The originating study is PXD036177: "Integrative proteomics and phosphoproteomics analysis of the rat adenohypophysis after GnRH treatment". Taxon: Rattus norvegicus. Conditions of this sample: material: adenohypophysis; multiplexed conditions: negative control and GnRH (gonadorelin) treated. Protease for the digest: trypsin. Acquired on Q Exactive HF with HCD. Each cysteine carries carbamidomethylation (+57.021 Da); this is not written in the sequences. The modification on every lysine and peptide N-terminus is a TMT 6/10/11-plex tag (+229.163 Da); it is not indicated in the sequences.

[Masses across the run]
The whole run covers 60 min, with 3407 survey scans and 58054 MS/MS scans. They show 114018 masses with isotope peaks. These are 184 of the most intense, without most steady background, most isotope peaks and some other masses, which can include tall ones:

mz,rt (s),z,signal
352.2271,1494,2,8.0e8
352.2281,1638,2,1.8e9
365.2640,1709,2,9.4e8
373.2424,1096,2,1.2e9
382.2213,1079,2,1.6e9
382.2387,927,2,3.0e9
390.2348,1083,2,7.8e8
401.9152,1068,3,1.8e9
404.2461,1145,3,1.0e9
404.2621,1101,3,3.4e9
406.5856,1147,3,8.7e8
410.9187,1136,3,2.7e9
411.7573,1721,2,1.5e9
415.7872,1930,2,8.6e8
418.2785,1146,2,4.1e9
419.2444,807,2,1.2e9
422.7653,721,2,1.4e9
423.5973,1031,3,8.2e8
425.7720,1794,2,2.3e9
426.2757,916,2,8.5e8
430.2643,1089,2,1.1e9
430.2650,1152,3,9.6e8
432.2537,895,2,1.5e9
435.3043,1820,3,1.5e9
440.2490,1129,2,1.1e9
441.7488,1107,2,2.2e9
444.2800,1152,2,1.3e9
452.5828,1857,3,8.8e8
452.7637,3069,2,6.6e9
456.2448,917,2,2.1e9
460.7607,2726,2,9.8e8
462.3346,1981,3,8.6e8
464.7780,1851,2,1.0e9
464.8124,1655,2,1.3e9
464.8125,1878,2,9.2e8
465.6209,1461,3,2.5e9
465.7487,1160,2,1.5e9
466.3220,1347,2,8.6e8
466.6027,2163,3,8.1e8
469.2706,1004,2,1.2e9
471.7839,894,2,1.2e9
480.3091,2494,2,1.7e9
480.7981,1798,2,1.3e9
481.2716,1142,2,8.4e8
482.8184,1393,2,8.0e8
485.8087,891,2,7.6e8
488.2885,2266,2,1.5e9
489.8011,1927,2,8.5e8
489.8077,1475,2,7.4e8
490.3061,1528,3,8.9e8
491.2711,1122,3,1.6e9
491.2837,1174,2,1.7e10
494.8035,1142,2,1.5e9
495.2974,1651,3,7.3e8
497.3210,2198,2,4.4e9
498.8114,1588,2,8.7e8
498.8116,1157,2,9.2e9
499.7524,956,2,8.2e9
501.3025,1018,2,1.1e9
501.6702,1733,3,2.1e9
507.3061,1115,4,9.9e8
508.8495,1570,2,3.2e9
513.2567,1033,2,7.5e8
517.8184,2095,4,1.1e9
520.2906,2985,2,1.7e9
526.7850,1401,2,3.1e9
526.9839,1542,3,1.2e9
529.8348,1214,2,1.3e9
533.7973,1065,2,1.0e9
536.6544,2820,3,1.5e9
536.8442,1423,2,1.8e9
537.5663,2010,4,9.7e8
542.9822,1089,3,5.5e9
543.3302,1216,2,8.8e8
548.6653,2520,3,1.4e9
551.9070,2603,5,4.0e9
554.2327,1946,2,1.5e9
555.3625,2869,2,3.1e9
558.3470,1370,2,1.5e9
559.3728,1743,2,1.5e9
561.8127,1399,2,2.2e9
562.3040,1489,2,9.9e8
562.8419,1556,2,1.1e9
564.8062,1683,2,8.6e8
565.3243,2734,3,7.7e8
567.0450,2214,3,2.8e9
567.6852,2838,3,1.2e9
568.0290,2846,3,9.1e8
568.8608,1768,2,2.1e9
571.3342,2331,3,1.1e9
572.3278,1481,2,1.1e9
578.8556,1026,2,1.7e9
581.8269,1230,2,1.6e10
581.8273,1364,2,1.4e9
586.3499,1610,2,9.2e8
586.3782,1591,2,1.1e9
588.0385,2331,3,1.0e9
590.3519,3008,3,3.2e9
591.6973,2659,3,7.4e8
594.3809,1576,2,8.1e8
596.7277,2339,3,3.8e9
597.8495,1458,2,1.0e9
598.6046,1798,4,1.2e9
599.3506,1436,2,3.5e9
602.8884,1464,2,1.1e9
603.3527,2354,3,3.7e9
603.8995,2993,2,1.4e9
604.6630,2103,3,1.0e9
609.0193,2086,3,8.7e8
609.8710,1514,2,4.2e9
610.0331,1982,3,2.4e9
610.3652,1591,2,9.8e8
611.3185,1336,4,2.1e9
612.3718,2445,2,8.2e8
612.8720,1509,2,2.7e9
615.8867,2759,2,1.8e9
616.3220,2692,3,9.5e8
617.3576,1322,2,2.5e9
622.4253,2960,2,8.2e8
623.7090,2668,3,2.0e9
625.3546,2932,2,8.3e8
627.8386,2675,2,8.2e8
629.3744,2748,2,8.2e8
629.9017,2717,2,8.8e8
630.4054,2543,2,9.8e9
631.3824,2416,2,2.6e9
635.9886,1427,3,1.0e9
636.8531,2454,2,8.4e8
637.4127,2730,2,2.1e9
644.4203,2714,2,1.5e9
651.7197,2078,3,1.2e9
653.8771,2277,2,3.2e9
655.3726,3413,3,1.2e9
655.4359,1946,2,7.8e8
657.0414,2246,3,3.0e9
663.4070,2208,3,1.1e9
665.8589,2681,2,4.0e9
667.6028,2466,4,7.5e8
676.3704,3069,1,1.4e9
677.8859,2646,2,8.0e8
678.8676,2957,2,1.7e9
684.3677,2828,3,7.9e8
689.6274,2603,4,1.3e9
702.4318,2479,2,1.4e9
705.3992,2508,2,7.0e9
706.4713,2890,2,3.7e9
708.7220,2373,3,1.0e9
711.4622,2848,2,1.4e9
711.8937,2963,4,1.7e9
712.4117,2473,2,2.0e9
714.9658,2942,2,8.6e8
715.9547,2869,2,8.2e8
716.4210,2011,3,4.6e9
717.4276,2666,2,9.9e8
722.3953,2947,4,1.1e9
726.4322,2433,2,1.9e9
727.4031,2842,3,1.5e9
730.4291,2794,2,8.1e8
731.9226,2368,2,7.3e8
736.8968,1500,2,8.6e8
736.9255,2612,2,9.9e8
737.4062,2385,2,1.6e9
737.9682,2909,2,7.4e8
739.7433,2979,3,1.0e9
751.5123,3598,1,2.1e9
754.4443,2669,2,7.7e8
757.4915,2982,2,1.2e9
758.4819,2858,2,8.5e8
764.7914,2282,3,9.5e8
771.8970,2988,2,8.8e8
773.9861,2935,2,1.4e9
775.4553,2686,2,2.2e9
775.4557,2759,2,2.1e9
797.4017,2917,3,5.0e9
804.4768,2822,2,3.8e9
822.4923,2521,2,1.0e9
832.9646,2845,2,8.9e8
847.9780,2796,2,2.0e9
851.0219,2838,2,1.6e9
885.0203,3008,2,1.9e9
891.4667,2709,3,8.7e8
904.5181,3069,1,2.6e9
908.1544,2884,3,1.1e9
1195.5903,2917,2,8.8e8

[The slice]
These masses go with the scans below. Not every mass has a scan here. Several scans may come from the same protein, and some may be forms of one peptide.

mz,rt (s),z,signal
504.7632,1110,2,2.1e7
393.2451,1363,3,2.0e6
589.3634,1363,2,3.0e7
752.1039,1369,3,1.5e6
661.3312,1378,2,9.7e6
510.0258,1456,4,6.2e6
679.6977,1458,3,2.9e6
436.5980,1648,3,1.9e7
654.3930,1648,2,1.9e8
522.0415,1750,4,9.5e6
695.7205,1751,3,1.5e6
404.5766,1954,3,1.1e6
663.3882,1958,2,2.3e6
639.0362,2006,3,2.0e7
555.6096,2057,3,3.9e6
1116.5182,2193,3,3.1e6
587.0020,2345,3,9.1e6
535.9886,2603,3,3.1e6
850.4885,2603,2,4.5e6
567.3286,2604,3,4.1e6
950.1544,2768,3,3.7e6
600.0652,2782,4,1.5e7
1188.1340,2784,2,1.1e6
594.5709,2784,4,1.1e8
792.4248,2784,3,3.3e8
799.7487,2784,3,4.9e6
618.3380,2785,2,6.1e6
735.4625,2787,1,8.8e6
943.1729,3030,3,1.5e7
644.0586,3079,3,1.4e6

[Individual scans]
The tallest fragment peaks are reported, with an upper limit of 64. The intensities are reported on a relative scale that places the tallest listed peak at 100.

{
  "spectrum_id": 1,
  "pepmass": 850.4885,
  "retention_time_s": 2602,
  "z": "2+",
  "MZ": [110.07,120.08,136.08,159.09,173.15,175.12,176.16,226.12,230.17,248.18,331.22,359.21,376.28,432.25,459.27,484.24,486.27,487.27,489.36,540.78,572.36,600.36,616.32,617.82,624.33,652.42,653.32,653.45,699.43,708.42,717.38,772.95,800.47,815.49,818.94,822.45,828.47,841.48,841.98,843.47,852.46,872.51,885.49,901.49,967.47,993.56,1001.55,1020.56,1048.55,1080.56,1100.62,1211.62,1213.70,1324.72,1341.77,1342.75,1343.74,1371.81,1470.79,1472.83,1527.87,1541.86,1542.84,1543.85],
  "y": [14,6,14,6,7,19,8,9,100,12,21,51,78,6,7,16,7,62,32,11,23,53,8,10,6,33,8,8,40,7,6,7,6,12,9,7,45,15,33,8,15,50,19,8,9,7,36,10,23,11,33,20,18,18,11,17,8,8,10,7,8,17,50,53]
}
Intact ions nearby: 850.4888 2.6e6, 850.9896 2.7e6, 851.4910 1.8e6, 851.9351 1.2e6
Suggested sequence: EQIVEGYYLK
Confidence: 0.99
Assigned peaks:
mz,ion
230.17,intact tag
376.28,y1
487.27,b2
600.36,b3
359.21,b1
872.51,y5
828.47,b5
699.43,b4
1001.55,y6
1100.62,y7
841.98,p-NH3++
652.42,y3
489.36,y2
572.36,a3
1048.55,b7
331.22,a1
1211.62,b8
885.49,b6
1213.70,y8
841.48,p-H2O++
136.08,immonium Y
815.49,y4
1341.77,y9
1020.56,a7
459.27,a2
800.47,a5

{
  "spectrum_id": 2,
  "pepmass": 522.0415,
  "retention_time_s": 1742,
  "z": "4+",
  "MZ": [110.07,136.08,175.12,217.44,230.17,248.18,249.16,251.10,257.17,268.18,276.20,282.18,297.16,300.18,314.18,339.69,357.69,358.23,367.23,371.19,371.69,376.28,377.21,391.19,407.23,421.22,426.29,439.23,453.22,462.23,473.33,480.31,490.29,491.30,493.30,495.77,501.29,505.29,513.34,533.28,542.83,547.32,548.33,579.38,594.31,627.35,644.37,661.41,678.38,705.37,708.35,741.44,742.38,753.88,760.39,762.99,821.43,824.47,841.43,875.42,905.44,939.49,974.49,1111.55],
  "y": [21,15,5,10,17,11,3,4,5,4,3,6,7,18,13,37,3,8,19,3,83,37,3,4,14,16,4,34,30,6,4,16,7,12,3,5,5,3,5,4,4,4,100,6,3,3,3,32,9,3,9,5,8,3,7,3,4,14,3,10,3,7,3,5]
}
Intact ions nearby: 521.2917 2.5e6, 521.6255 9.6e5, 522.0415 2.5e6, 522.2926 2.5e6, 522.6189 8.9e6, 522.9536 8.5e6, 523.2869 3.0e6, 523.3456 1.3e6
Suggested sequence: HIVPAQVHVN[Deamidated]GGALASER
Confidence: 0.99
Assigned peaks:
mz,ion
371.69,y8-H2O++
110.07,immonium H
367.23,b1
230.17,intact tag
480.31,b2
875.42,y9
742.38,y8-H2O
760.39,y8
297.16,internal PAQ
579.38,b3
462.23,y4
175.12,y1
1111.55,y11
391.19,y3
547.32,b8-H2O++
533.28,internal PAQVH
753.88,y15++
974.49,y10
371.19,y11+++
705.37,y14++

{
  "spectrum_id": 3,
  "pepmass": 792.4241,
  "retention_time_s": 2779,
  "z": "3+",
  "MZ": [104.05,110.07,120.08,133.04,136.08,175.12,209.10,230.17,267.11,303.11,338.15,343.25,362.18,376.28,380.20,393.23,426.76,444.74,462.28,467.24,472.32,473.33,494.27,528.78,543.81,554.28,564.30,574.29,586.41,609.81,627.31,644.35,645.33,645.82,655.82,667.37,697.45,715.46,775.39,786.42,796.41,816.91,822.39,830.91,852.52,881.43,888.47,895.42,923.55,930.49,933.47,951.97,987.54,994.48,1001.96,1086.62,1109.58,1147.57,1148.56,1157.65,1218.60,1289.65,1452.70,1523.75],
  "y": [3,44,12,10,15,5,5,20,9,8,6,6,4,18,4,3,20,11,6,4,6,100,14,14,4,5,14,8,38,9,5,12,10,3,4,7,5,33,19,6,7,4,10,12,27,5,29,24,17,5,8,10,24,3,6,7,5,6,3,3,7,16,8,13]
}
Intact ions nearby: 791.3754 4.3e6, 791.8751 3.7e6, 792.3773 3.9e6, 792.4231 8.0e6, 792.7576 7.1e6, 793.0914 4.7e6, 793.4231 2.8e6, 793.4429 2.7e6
Suggested sequence: IEGDMIVCAAYAHELPK
Confidence: 0.99
Assigned peaks:
mz,ion
473.33,y2
110.07,immonium H
586.41,y3
715.46,y4
888.47,b6
852.52,y5
987.54,b7
895.42,b14++
426.76,y5++
230.17,intact tag
775.39,b5
376.28,y1
923.55,y6
1289.65,b10
136.08,immonium Y
1523.75,b12
644.35,b4
830.91,b13++
951.97,b15++
133.04,immonium C(cam)
267.11,internal HE
303.11,internal CAA
1452.70,b11
1086.62,y7
1218.60,b9
462.28,y6++
786.42,p-H2O+++
1147.57,b8
338.15,internal AHE
343.25,b1
209.10,internal AH
697.45,y4-H2O
362.18,internal HEL-H2O
543.81,y7++
380.20,internal HEL
104.05,immonium M
1157.65,y8
Another precursor seems to contribute: RDFTFNQDGFADFPDMVHELHQGGR (4+), giving y1 175.12, y5 554.28, y6 667.37, y7 796.41, y8 933.47

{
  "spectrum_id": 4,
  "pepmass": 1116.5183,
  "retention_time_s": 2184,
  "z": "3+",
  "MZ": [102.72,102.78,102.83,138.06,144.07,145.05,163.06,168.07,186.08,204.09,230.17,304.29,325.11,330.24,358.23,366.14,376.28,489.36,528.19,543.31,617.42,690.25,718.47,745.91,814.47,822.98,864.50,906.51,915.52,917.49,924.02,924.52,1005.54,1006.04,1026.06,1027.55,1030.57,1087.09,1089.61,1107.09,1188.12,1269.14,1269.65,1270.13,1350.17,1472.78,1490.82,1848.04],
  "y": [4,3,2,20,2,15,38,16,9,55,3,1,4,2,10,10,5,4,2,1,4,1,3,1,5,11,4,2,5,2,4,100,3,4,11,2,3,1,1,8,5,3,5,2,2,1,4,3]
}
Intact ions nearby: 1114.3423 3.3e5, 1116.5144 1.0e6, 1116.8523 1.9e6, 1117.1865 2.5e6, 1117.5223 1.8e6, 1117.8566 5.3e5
Suggested sequence: QPNMN[Glycan:HexNAc2Hex8]LTQLK
Confidence: 0.90
Assigned peaks:
mz,ion
924.52,Y1++
204.09,oxonium HexNAc
138.06,oxonium HexNAc fragment
168.07,oxonium HexNAc-2H2O
1026.06,Y2++
822.98,Y0++
358.23,b1
366.14,oxonium HexHexNAc
186.08,oxonium HexNAc-H2O
1107.09,Y3++
376.28,y1
1269.65,Y5++ iso1
1188.12,Y4++
489.36,y2
617.42,y3
718.47,y4
1269.14,Y5++
230.17,intact tag
1848.04,Y1
528.19,oxonium Hex2HexNAc
144.07,oxonium HexNAc fragment
330.24,a1

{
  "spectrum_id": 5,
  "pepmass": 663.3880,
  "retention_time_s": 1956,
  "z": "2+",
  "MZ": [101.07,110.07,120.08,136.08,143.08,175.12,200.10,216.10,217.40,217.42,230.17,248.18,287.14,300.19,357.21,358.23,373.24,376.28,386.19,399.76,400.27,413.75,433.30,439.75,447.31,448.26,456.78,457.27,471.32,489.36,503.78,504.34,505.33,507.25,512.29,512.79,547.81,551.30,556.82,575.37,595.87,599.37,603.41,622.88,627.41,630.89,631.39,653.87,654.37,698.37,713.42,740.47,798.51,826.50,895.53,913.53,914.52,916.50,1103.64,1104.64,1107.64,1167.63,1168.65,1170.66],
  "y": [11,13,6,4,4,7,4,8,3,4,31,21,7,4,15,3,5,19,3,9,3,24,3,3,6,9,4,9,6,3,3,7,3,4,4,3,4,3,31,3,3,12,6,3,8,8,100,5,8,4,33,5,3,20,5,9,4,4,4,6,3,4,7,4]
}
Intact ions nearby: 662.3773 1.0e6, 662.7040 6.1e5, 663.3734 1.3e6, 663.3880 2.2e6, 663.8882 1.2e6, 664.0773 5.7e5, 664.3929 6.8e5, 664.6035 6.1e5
Suggested sequence: GNM[Oxidation]AAFLK
Confidence: 0.55
Alternatives: GTYFPPGK selected as M+1, probability 0.05; something else, probability 0.40
The evidence is split between these peptides.
Assigned peaks (best match):
mz,ion
631.39,p-CH4SO++
230.17,intact tag
376.28,y1
120.08,immonium F
373.24,a2
489.36,y2

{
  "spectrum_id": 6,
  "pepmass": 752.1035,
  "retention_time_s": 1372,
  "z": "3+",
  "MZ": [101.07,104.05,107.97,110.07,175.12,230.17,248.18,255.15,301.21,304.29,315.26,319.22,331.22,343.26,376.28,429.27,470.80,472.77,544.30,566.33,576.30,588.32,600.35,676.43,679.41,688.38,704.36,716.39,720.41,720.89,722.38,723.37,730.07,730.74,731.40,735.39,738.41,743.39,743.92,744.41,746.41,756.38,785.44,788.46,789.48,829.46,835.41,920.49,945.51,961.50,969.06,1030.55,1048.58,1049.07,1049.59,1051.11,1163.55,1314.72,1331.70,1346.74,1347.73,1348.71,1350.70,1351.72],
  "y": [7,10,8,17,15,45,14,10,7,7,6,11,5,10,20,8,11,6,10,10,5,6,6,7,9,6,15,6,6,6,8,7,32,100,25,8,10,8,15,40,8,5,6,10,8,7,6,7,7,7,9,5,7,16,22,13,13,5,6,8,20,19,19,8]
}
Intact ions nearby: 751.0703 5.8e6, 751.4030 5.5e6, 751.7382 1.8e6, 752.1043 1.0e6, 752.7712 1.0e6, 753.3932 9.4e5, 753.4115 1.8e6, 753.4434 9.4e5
Suggested sequence: AQIFLKAADMLSGPRR with a sodium ion in place of a proton (+21.982 Da); the site is not settled
Confidence: 0.40
Alternatives: something else, probability 0.60
Assigned peaks:
mz,ion
230.17,intact tag
175.12,y1
104.05,immonium M
429.27,b2
746.41,p-NH3+++
101.07,immonium Q
301.21,b1
785.44,b10++
331.22,y2

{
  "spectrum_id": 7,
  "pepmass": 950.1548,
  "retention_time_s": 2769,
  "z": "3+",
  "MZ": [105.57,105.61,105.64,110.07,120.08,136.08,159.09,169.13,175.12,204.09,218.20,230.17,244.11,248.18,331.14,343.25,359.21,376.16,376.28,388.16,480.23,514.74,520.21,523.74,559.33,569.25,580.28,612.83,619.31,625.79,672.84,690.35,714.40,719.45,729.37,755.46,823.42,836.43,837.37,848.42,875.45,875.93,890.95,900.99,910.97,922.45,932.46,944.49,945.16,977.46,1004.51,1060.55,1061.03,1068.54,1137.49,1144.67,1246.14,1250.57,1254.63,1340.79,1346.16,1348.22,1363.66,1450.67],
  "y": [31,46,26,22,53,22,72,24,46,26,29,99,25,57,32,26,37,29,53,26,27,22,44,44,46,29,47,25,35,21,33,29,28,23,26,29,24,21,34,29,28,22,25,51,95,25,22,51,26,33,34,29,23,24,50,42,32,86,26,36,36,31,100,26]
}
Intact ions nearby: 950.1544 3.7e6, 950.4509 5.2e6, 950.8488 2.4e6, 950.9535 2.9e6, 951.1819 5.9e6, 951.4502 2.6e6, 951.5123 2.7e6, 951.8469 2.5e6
Suggested sequence: EIQNPQERPGLGSNPCIPFFYR
Confidence: 0.90
Assigned peaks:
mz,ion
230.17,intact tag
120.08,immonium F
944.49,p-NH3+++
175.12,y1
359.21,b1
1060.55,b17++
714.40,b4
875.45,b14++
729.37,y5
890.95,y15++
612.83,b8++
1068.54,b7
136.08,immonium Y

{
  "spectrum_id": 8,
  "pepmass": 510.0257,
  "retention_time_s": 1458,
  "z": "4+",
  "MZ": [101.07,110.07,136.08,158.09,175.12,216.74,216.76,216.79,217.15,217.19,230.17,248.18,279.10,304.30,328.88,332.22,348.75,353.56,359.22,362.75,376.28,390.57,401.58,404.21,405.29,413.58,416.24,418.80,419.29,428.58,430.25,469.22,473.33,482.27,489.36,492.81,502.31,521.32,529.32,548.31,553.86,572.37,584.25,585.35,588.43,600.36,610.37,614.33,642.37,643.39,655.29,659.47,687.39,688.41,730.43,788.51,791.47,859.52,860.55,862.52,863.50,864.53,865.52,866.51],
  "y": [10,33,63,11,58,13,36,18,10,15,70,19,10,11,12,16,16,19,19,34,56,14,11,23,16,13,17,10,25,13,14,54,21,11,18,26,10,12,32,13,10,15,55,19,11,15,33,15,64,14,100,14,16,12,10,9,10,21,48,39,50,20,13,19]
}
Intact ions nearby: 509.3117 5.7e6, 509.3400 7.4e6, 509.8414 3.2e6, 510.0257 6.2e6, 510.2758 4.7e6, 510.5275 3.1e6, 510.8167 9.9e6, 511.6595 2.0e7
Suggested sequence: KHIM[Oxidation]GQNVADYMR
Confidence: 0.99
Assigned peaks:
mz,ion
655.29,y5
230.17,intact tag
642.37,b7++
136.08,immonium Y
175.12,y1
584.25,y4
469.22,y3
362.75,b2++
110.07,immonium H
492.81,b4++
419.29,b3++
585.35,b6++
390.57,b6+++
428.58,b7+++
521.32,b5++
328.88,b4+++
158.09,y1-NH3
101.07,immonium Q

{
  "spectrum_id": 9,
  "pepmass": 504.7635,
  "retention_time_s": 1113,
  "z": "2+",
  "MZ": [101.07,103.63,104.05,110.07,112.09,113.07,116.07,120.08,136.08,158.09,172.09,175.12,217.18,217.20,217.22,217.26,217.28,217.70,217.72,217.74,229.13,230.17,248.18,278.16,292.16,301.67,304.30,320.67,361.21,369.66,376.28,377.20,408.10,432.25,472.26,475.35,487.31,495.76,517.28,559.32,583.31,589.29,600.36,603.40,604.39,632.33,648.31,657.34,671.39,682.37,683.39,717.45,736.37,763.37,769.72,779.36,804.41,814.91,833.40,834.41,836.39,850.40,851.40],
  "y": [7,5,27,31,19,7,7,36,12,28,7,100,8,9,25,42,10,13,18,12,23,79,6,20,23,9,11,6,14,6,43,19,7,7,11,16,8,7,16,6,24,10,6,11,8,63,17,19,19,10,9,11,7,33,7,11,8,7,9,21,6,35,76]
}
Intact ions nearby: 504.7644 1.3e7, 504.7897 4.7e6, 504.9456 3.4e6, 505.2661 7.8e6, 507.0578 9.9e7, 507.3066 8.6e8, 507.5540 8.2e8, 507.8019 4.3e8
Suggested sequence: MAAEMAR
Confidence: 0.25
Alternatives: something else, probability 0.75
Assigned peaks:
mz,ion
175.12,y1
230.17,intact tag
632.33,b4
763.37,b5
158.09,y1-NH3
104.05,immonium M
229.13,y2-NH3
834.41,b6
112.09,immonium R-NH3
377.20,y3
648.31,y6
361.21,b1
495.76,p-H2O++
432.25,b2

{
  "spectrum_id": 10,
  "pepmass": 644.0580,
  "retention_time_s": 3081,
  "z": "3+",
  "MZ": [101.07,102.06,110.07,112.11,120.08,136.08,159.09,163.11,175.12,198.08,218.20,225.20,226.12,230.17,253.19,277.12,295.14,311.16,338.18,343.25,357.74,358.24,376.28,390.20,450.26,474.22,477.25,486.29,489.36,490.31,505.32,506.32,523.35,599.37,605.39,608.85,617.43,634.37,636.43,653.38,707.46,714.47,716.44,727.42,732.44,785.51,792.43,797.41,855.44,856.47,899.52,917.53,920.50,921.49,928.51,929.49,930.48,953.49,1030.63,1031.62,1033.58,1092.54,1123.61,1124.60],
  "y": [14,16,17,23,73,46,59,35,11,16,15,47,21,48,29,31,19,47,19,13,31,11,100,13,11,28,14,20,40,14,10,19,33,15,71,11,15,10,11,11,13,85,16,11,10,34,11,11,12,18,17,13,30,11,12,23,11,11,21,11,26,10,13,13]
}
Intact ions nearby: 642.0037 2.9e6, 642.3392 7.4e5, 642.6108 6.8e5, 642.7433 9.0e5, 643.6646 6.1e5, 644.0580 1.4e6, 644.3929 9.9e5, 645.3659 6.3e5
Suggested sequence: LYVPQSLWPQIK
Confidence: 0.99
Assigned peaks:
mz,ion
376.28,y1
714.47,y4
605.39,b3
159.09,immonium W
230.17,intact tag
136.08,immonium Y
489.36,y2
357.74,y4++
1030.63,b7
506.32,b2
899.52,b6-H2O
617.43,y3
101.07,immonium Q
917.53,b6
343.25,b1

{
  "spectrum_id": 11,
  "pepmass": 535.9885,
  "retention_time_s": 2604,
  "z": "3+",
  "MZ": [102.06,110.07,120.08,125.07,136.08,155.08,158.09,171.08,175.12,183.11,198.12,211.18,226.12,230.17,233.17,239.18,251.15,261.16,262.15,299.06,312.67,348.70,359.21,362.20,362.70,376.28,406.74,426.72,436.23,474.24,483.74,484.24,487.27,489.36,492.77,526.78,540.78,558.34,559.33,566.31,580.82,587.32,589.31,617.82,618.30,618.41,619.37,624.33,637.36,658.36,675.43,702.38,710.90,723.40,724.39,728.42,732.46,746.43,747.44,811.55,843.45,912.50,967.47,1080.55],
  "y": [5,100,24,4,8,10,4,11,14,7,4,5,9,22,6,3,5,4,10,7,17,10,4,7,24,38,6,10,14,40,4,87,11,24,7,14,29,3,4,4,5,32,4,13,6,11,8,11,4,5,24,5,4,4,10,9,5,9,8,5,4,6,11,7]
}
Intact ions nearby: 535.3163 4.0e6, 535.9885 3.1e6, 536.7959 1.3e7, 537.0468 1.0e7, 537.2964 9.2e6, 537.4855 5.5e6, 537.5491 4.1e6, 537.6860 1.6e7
Suggested sequence: QLSSTIEELK
Confidence: 0.90
Assigned peaks:
mz,ion
376.28,y1
489.36,y2
230.17,intact tag
618.41,y3
728.42,b5-H2O
746.43,b5
747.44,y4
102.06,immonium E
558.34,b3

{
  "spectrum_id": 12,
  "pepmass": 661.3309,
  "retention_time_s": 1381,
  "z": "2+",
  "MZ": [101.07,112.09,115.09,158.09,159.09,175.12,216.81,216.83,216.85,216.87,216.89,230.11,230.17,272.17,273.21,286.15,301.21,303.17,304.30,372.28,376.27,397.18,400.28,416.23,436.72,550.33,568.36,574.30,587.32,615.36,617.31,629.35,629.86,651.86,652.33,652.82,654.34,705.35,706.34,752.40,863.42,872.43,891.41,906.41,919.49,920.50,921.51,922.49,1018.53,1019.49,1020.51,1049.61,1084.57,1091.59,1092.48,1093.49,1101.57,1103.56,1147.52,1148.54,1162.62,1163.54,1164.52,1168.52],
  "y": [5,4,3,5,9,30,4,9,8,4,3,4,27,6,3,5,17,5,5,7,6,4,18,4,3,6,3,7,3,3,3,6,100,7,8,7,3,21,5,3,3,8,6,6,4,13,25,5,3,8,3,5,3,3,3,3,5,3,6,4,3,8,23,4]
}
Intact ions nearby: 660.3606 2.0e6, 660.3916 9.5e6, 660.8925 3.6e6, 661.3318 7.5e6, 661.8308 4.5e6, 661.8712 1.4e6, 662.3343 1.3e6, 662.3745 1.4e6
Suggested sequence: GESAMWQQR
Confidence: 0.99
Assigned peaks:
mz,ion
175.12,y1
705.35,b5
159.09,immonium W
1019.49,b7
652.33,p-H2O++
574.30,b4
652.82,p-NH3++
891.41,b6
906.41,y7
1147.52,b8
158.09,y1-NH3
101.07,immonium Q
286.15,y2-NH3
303.17,y2
112.09,immonium R-NH3
416.23,b2
617.31,y4
863.42,a6

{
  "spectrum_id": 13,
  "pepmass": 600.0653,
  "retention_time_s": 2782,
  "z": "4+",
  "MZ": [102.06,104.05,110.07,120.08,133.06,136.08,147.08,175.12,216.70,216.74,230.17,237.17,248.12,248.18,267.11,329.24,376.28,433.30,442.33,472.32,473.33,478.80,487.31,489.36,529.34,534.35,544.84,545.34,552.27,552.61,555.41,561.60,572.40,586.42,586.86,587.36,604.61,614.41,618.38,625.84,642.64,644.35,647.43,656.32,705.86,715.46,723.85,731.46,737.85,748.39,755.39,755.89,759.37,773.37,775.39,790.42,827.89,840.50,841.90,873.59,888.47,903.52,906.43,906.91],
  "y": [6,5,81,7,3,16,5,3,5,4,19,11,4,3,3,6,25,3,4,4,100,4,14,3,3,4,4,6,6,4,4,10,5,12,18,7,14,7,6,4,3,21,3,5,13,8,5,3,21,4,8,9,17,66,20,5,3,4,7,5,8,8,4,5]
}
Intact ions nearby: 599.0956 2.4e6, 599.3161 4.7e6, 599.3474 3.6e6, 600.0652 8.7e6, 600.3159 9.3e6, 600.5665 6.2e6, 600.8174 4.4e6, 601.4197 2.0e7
Suggested sequence: no reliable match

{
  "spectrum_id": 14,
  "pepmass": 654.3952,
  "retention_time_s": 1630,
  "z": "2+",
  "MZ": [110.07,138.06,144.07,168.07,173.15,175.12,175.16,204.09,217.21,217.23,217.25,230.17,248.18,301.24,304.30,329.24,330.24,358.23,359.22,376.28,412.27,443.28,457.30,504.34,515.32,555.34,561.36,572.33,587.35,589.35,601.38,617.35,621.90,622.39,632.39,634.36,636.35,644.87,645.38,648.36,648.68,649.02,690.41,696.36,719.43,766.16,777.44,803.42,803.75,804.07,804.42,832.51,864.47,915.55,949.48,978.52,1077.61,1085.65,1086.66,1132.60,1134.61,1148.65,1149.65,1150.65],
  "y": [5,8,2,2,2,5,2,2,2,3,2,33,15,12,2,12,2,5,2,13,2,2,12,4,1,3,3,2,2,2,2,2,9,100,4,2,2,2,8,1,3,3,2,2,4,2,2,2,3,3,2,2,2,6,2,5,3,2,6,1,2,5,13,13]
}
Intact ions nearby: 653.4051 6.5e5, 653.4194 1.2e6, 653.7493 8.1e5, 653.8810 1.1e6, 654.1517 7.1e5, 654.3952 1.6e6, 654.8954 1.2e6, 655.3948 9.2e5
Suggested sequence: VM[Oxidation]LSAGQK
Confidence: 0.99
Assigned peaks:
mz,ion
622.39,p-CH4SO++
230.17,intact tag
376.28,y1
329.24,b1
301.24,a1
915.55,y7-CH4SO
719.43,y5
632.39,y4
504.34,y2
561.36,y3
832.51,y6
412.27,b2-CH4SO
589.35,b3
Another precursor seems to contribute: VNSSWQK (2+), giving b2 443.28, b4 617.35, b5 803.42, y5 864.47, y6 978.52

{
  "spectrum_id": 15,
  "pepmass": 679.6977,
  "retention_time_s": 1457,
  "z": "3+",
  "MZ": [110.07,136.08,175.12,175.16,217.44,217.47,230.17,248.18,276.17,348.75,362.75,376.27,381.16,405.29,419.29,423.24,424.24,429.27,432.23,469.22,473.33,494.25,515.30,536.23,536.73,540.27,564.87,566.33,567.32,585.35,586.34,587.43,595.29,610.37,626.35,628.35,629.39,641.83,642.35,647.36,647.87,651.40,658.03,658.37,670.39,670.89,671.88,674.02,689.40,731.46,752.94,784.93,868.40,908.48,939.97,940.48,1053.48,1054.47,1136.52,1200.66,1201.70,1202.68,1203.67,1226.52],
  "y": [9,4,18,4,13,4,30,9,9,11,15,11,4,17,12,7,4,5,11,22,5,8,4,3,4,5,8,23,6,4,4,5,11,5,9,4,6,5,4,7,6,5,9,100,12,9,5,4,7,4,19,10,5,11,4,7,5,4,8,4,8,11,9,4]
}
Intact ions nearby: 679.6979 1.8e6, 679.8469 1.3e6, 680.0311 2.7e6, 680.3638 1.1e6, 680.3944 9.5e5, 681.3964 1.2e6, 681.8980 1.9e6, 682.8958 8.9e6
The same neutral mass as scan 8, at another charge and at about the same time. Recurring here: scan 8's b2++, b3++, b6++, y1 and y3.
Suggested sequence: KHIM[Oxidation]GQNVADYMR
Confidence: 0.99
Assigned peaks:
mz,ion
658.37,p-CH4SO+++
230.17,intact tag
469.22,y3
175.12,y1
362.75,b2++
419.29,b3++
784.93,b10++
110.07,immonium H
1136.52,y10-CH4SO
1053.48,y9
587.43,b1
868.40,y7
674.02,p-NH3+++
585.35,b6++
136.08,immonium Y

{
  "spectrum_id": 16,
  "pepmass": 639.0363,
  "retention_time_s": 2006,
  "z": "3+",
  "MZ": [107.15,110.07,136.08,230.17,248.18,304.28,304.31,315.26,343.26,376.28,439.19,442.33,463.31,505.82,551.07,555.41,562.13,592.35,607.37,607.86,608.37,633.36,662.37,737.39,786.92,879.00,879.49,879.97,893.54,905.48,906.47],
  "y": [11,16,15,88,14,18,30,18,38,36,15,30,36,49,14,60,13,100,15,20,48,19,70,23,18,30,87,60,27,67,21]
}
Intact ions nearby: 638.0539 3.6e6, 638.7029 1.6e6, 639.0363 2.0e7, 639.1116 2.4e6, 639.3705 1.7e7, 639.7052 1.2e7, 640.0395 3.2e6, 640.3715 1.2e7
Suggested sequence: LVIPSRDPTDESK
Confidence: 0.99
Assigned peaks:
mz,ion
592.35,y3
230.17,intact tag
662.37,b10++
905.48,y6
555.41,b3
505.82,b7++
343.26,b1
376.28,y1
463.31,y2
442.33,b2
737.39,y11++
633.36,p-NH3+++
315.26,a1
786.92,y12++

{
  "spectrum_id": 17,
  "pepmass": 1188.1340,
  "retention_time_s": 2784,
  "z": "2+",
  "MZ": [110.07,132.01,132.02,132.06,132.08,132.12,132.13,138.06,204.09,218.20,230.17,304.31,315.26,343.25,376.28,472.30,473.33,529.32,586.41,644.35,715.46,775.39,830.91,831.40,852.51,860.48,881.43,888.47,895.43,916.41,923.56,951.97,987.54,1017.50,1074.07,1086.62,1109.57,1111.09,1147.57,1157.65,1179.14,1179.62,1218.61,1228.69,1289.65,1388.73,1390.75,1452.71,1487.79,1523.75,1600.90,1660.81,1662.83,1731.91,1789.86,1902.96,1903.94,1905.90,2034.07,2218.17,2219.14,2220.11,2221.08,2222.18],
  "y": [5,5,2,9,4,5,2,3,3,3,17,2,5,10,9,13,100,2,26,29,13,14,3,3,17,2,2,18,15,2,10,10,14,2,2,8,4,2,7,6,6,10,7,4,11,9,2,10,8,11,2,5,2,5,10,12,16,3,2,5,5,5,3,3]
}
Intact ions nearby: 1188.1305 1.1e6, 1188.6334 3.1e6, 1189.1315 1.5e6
The same neutral mass as scan 3, at another charge and at about the same time. The peaks in common include that scan's y1, y2, y3, y4, y5, y6, y7 and y8.
Suggested sequence: IEGDMIVCAAYAHELPK
Confidence: 0.99
Assigned peaks:
mz,ion
473.33,y2
644.35,b4
586.41,y3
888.47,b6
230.17,intact tag
852.51,y5
895.43,b14++
987.54,b7
775.39,b5
715.46,y4
472.30,b2
1523.75,b12
1289.65,b10
343.25,b1
923.56,y6
1179.62,p-NH3++
1789.86,b14
951.97,b15++
1452.71,b11
1388.73,y10
376.28,y1
1086.62,y7
1487.79,y11
1218.61,b9
1147.57,b8
1157.65,y8
315.26,a1
1660.81,b13
1731.91,y13
110.07,immonium H
1228.69,y9
830.91,b13++
860.48,a6
529.32,b3

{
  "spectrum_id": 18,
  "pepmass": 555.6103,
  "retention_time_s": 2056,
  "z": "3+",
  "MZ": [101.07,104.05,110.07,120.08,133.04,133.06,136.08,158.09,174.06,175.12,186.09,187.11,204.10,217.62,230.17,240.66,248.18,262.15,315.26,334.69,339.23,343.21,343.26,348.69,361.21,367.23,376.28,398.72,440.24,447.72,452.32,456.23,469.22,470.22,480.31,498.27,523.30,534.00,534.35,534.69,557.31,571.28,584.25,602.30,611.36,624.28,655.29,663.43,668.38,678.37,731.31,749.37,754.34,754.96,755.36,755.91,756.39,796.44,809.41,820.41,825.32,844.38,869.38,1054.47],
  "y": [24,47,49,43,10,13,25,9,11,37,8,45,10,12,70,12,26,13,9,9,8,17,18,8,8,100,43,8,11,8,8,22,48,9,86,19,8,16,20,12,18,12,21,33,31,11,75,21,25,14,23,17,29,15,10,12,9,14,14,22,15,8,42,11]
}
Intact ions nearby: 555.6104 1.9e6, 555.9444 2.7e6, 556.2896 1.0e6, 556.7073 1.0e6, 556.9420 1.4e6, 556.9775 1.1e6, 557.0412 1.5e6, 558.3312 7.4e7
Compared with scan 8, the neutral mass is about 372.26 Da lighter. Shared peaks include scan 8's y1, y3, y4 and y5. Moved by the same mass, divided by the ion's charge: that scan's b7++ to 456.23 (b6++ here).
Suggested sequence: HIMGQN[Deamidated]VADYMR
Confidence: 0.99
Assigned peaks:
mz,ion
367.23,b1
480.31,b2
655.29,y5
230.17,intact tag
110.07,immonium H
469.22,y3
104.05,immonium M
869.38,y7
175.12,y1
611.36,b3
136.08,immonium Y
668.38,b4
101.07,immonium Q
456.23,b6++
584.25,y4
796.44,b5
240.66,b2++
1054.47,y9
334.69,b4++
158.09,y1-NH3
339.23,a1
452.32,a2
186.09,internal GQ
398.72,b5++
447.72,b6-NH3++

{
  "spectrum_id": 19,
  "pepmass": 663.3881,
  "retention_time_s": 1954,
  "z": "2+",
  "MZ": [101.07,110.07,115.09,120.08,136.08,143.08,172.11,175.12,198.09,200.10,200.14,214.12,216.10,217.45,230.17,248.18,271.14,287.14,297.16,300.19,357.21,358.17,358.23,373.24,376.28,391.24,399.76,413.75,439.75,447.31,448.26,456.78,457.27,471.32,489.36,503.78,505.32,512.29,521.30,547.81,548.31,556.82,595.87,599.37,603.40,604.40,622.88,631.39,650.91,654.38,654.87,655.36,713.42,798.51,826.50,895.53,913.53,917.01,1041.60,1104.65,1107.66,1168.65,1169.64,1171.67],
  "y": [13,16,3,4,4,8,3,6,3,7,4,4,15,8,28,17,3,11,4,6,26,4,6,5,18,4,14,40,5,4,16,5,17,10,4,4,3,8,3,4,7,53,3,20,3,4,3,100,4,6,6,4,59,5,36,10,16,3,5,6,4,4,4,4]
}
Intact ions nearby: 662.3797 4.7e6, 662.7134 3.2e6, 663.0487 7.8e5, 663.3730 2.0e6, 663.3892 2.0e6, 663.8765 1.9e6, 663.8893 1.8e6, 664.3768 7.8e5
Suggested sequence: GNM[Oxidation]AAFLK
Confidence: 0.50
Alternatives: something else, probability 0.50
Assigned peaks:
mz,ion
631.39,p-CH4SO++
230.17,intact tag
376.28,y1
654.38,p-H2O++
654.87,p-NH3++
373.24,a2
489.36,y2
120.08,immonium F

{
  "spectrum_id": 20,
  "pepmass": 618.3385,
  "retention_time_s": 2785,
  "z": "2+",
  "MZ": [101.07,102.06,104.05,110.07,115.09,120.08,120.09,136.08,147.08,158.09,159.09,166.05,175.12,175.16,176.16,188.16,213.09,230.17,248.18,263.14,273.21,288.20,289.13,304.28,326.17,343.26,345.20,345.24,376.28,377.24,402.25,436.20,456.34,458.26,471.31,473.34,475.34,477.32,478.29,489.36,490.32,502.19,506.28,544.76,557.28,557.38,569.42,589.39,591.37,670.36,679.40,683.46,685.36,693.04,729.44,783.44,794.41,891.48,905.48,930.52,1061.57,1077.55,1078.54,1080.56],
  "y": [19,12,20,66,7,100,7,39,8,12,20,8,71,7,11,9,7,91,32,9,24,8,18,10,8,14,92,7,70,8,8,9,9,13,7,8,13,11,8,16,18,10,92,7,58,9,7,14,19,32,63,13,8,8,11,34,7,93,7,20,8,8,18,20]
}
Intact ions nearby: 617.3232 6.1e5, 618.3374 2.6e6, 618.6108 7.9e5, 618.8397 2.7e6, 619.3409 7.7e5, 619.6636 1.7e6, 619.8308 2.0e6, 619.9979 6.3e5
Suggested sequence: DPDILFMR
Confidence: 0.99
Assigned peaks:
mz,ion
120.08,immonium F
891.48,y7
345.20,b1
230.17,intact tag
175.12,y1
679.40,y5
557.28,b3
783.44,b5
670.36,b4
930.52,b6
104.05,immonium M
289.13,y2-NH3
158.09,y1-NH3
436.20,y3-NH3
326.17,internal PDI
1061.57,b7
213.09,internal PD

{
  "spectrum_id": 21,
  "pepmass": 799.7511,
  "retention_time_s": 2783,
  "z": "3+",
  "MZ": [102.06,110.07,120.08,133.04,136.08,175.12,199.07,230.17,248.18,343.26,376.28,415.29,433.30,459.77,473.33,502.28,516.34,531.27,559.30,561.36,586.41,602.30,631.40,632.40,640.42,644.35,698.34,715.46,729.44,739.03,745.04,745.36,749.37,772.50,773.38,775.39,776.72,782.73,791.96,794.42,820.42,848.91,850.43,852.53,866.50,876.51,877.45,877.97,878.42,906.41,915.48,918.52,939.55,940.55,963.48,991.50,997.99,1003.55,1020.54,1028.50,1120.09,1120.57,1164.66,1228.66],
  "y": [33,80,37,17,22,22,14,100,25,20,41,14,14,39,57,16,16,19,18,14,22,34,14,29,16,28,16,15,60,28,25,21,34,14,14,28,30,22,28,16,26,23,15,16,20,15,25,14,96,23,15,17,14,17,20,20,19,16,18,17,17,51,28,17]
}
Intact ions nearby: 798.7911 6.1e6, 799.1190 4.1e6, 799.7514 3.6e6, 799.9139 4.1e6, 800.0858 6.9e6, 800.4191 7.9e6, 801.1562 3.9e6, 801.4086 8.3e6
Suggested sequence: unknown

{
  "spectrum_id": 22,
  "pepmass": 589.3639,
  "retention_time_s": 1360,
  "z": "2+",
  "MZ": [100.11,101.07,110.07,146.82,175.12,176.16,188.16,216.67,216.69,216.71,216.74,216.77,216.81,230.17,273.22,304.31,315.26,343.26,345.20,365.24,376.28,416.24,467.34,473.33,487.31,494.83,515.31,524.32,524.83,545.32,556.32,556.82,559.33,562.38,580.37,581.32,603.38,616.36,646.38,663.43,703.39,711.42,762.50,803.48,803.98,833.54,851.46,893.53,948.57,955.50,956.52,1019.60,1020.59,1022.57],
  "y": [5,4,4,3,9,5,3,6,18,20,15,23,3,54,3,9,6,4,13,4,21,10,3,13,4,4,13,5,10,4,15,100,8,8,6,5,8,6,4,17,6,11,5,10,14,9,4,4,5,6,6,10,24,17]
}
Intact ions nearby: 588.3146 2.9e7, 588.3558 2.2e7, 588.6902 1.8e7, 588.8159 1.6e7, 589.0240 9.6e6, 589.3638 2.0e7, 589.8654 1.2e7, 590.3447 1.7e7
Suggested sequence: DAVTSVK
Confidence: 0.99
Assigned peaks:
mz,ion
230.17,intact tag
376.28,y1
663.43,y4
515.31,b3
345.20,b1
416.24,b2
833.54,y6
562.38,y3
616.36,b4
580.37,p-H2O++
703.39,b5
762.50,y5
487.31,a3

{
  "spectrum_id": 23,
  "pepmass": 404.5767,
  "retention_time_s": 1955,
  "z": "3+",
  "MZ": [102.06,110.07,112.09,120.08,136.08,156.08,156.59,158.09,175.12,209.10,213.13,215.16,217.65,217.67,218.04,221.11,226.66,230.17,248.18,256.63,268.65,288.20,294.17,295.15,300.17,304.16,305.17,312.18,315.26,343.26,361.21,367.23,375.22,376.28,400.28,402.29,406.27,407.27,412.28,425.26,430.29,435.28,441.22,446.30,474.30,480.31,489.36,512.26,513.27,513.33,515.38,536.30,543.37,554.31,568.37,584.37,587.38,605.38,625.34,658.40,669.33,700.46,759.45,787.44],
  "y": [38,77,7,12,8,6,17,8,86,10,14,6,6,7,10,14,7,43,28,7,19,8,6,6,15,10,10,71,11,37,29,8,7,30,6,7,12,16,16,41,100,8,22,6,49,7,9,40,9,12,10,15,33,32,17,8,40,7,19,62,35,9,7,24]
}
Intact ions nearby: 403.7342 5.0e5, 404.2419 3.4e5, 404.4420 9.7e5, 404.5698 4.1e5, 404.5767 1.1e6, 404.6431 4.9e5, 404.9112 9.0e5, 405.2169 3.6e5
Suggested sequence: MILLAHER
Confidence: 0.99
Assigned peaks:
mz,ion
175.12,y1
110.07,immonium H
474.30,b2
230.17,intact tag
512.26,y4
587.38,b3
102.06,immonium E
361.21,b1
441.22,y3
625.34,y5
221.11,y3++
304.16,y2
700.46,b4
158.09,y1-NH3
256.63,y4++
112.09,immonium R-NH3
446.30,a2
Another precursor seems to contribute: LSLDELHR (3+), giving y2 312.18, y3 425.26, b2 430.29, b3 543.37, y4 554.31, b4 658.40, y5 669.33, b5 787.44

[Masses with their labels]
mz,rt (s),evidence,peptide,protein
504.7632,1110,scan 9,MAAEMAR (only a guess),"Golga2, if the peptide is right"
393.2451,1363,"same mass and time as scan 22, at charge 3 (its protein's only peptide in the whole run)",DAVTSVK,Arl6 (rests on one peptide)
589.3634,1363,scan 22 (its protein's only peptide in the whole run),DAVTSVK,Arl6 (rests on one peptide)
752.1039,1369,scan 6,AQIFLKAADMLSGPRR with a sodium ion in place of a proton (+21.982 Da) (unlocalised) (only a guess),"Aldh4a1, if the peptide is right"
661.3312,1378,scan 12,GESAMWQQR,Golga2
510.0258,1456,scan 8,KHIM[Oxidation]GQNVADYMR,Rpl5
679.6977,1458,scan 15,KHIM[Oxidation]GQNVADYMR,Rpl5
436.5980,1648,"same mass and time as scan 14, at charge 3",VM[Oxidation]LSAGQK,Tns1
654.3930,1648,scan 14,VM[Oxidation]LSAGQK,Tns1
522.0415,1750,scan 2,HIVPAQVHVN[Deamidated]GGALASER,Tns1
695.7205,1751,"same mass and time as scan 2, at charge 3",HIVPAQVHVN[Deamidated]GGALASER,Tns1
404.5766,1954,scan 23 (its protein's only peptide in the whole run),MILLAHER,Dus1l (rests on one peptide)
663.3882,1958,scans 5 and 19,GNM[Oxidation]AAFLK (uncertain),"Ints8, if the peptide is right"
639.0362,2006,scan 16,LVIPSRDPTDESK,Tns1
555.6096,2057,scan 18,HIMGQN[Deamidated]VADYMR,Rpl5
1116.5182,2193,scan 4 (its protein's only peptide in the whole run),QPNMN[Glycan:HexNAc2Hex8]LTQLK,Pon2 (rests on one peptide)
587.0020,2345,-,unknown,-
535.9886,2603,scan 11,QLSSTIEELK,Golga2
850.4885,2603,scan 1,EQIVEGYYLK,Rasa1
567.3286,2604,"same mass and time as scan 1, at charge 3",EQIVEGYYLK,Rasa1
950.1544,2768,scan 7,EIQNPQERPGLGSNPCIPFFYR,Golga2
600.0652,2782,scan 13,unknown,-
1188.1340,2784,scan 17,IEGDMIVCAAYAHELPK,Rpl5
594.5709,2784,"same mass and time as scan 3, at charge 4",IEGDMIVCAAYAHELPK,Rpl5
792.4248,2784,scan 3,IEGDMIVCAAYAHELPK,Rpl5
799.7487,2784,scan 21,unknown,-
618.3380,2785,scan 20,DPDILFMR,Rasa1
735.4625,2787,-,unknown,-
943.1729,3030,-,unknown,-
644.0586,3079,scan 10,LYVPQSLWPQIK,Aldh4a1

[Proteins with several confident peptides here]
- Scans 1 and 20: 2 peptides of Ras GTPase-activating protein 1 (Rasa1, P50904). These scans cover residues 420-429 and 658-665 of its 1038 residues.
- Scans 2, 14 and 16: 3 peptides of Tensin 1 (Tns1, A0A8I6A656). These scans cover residues 652-669, 1749-1761 and 1908-1915 of its 1916 residues.
- Scans 3, 8, 15, 17 and 18: 3 peptides of Large ribosomal subunit protein uL18 (Rpl5, P09895). These scans cover residues 69-85 and 197-209 of its 297 residues.
- Scans 7, 11 and 12: 3 peptides of Golgin subfamily A member 2 (Golga2, Q62839). These scans cover residues 175-184, 402-410 and 965-986 of its 998 residues. Scan 9 may belong here too.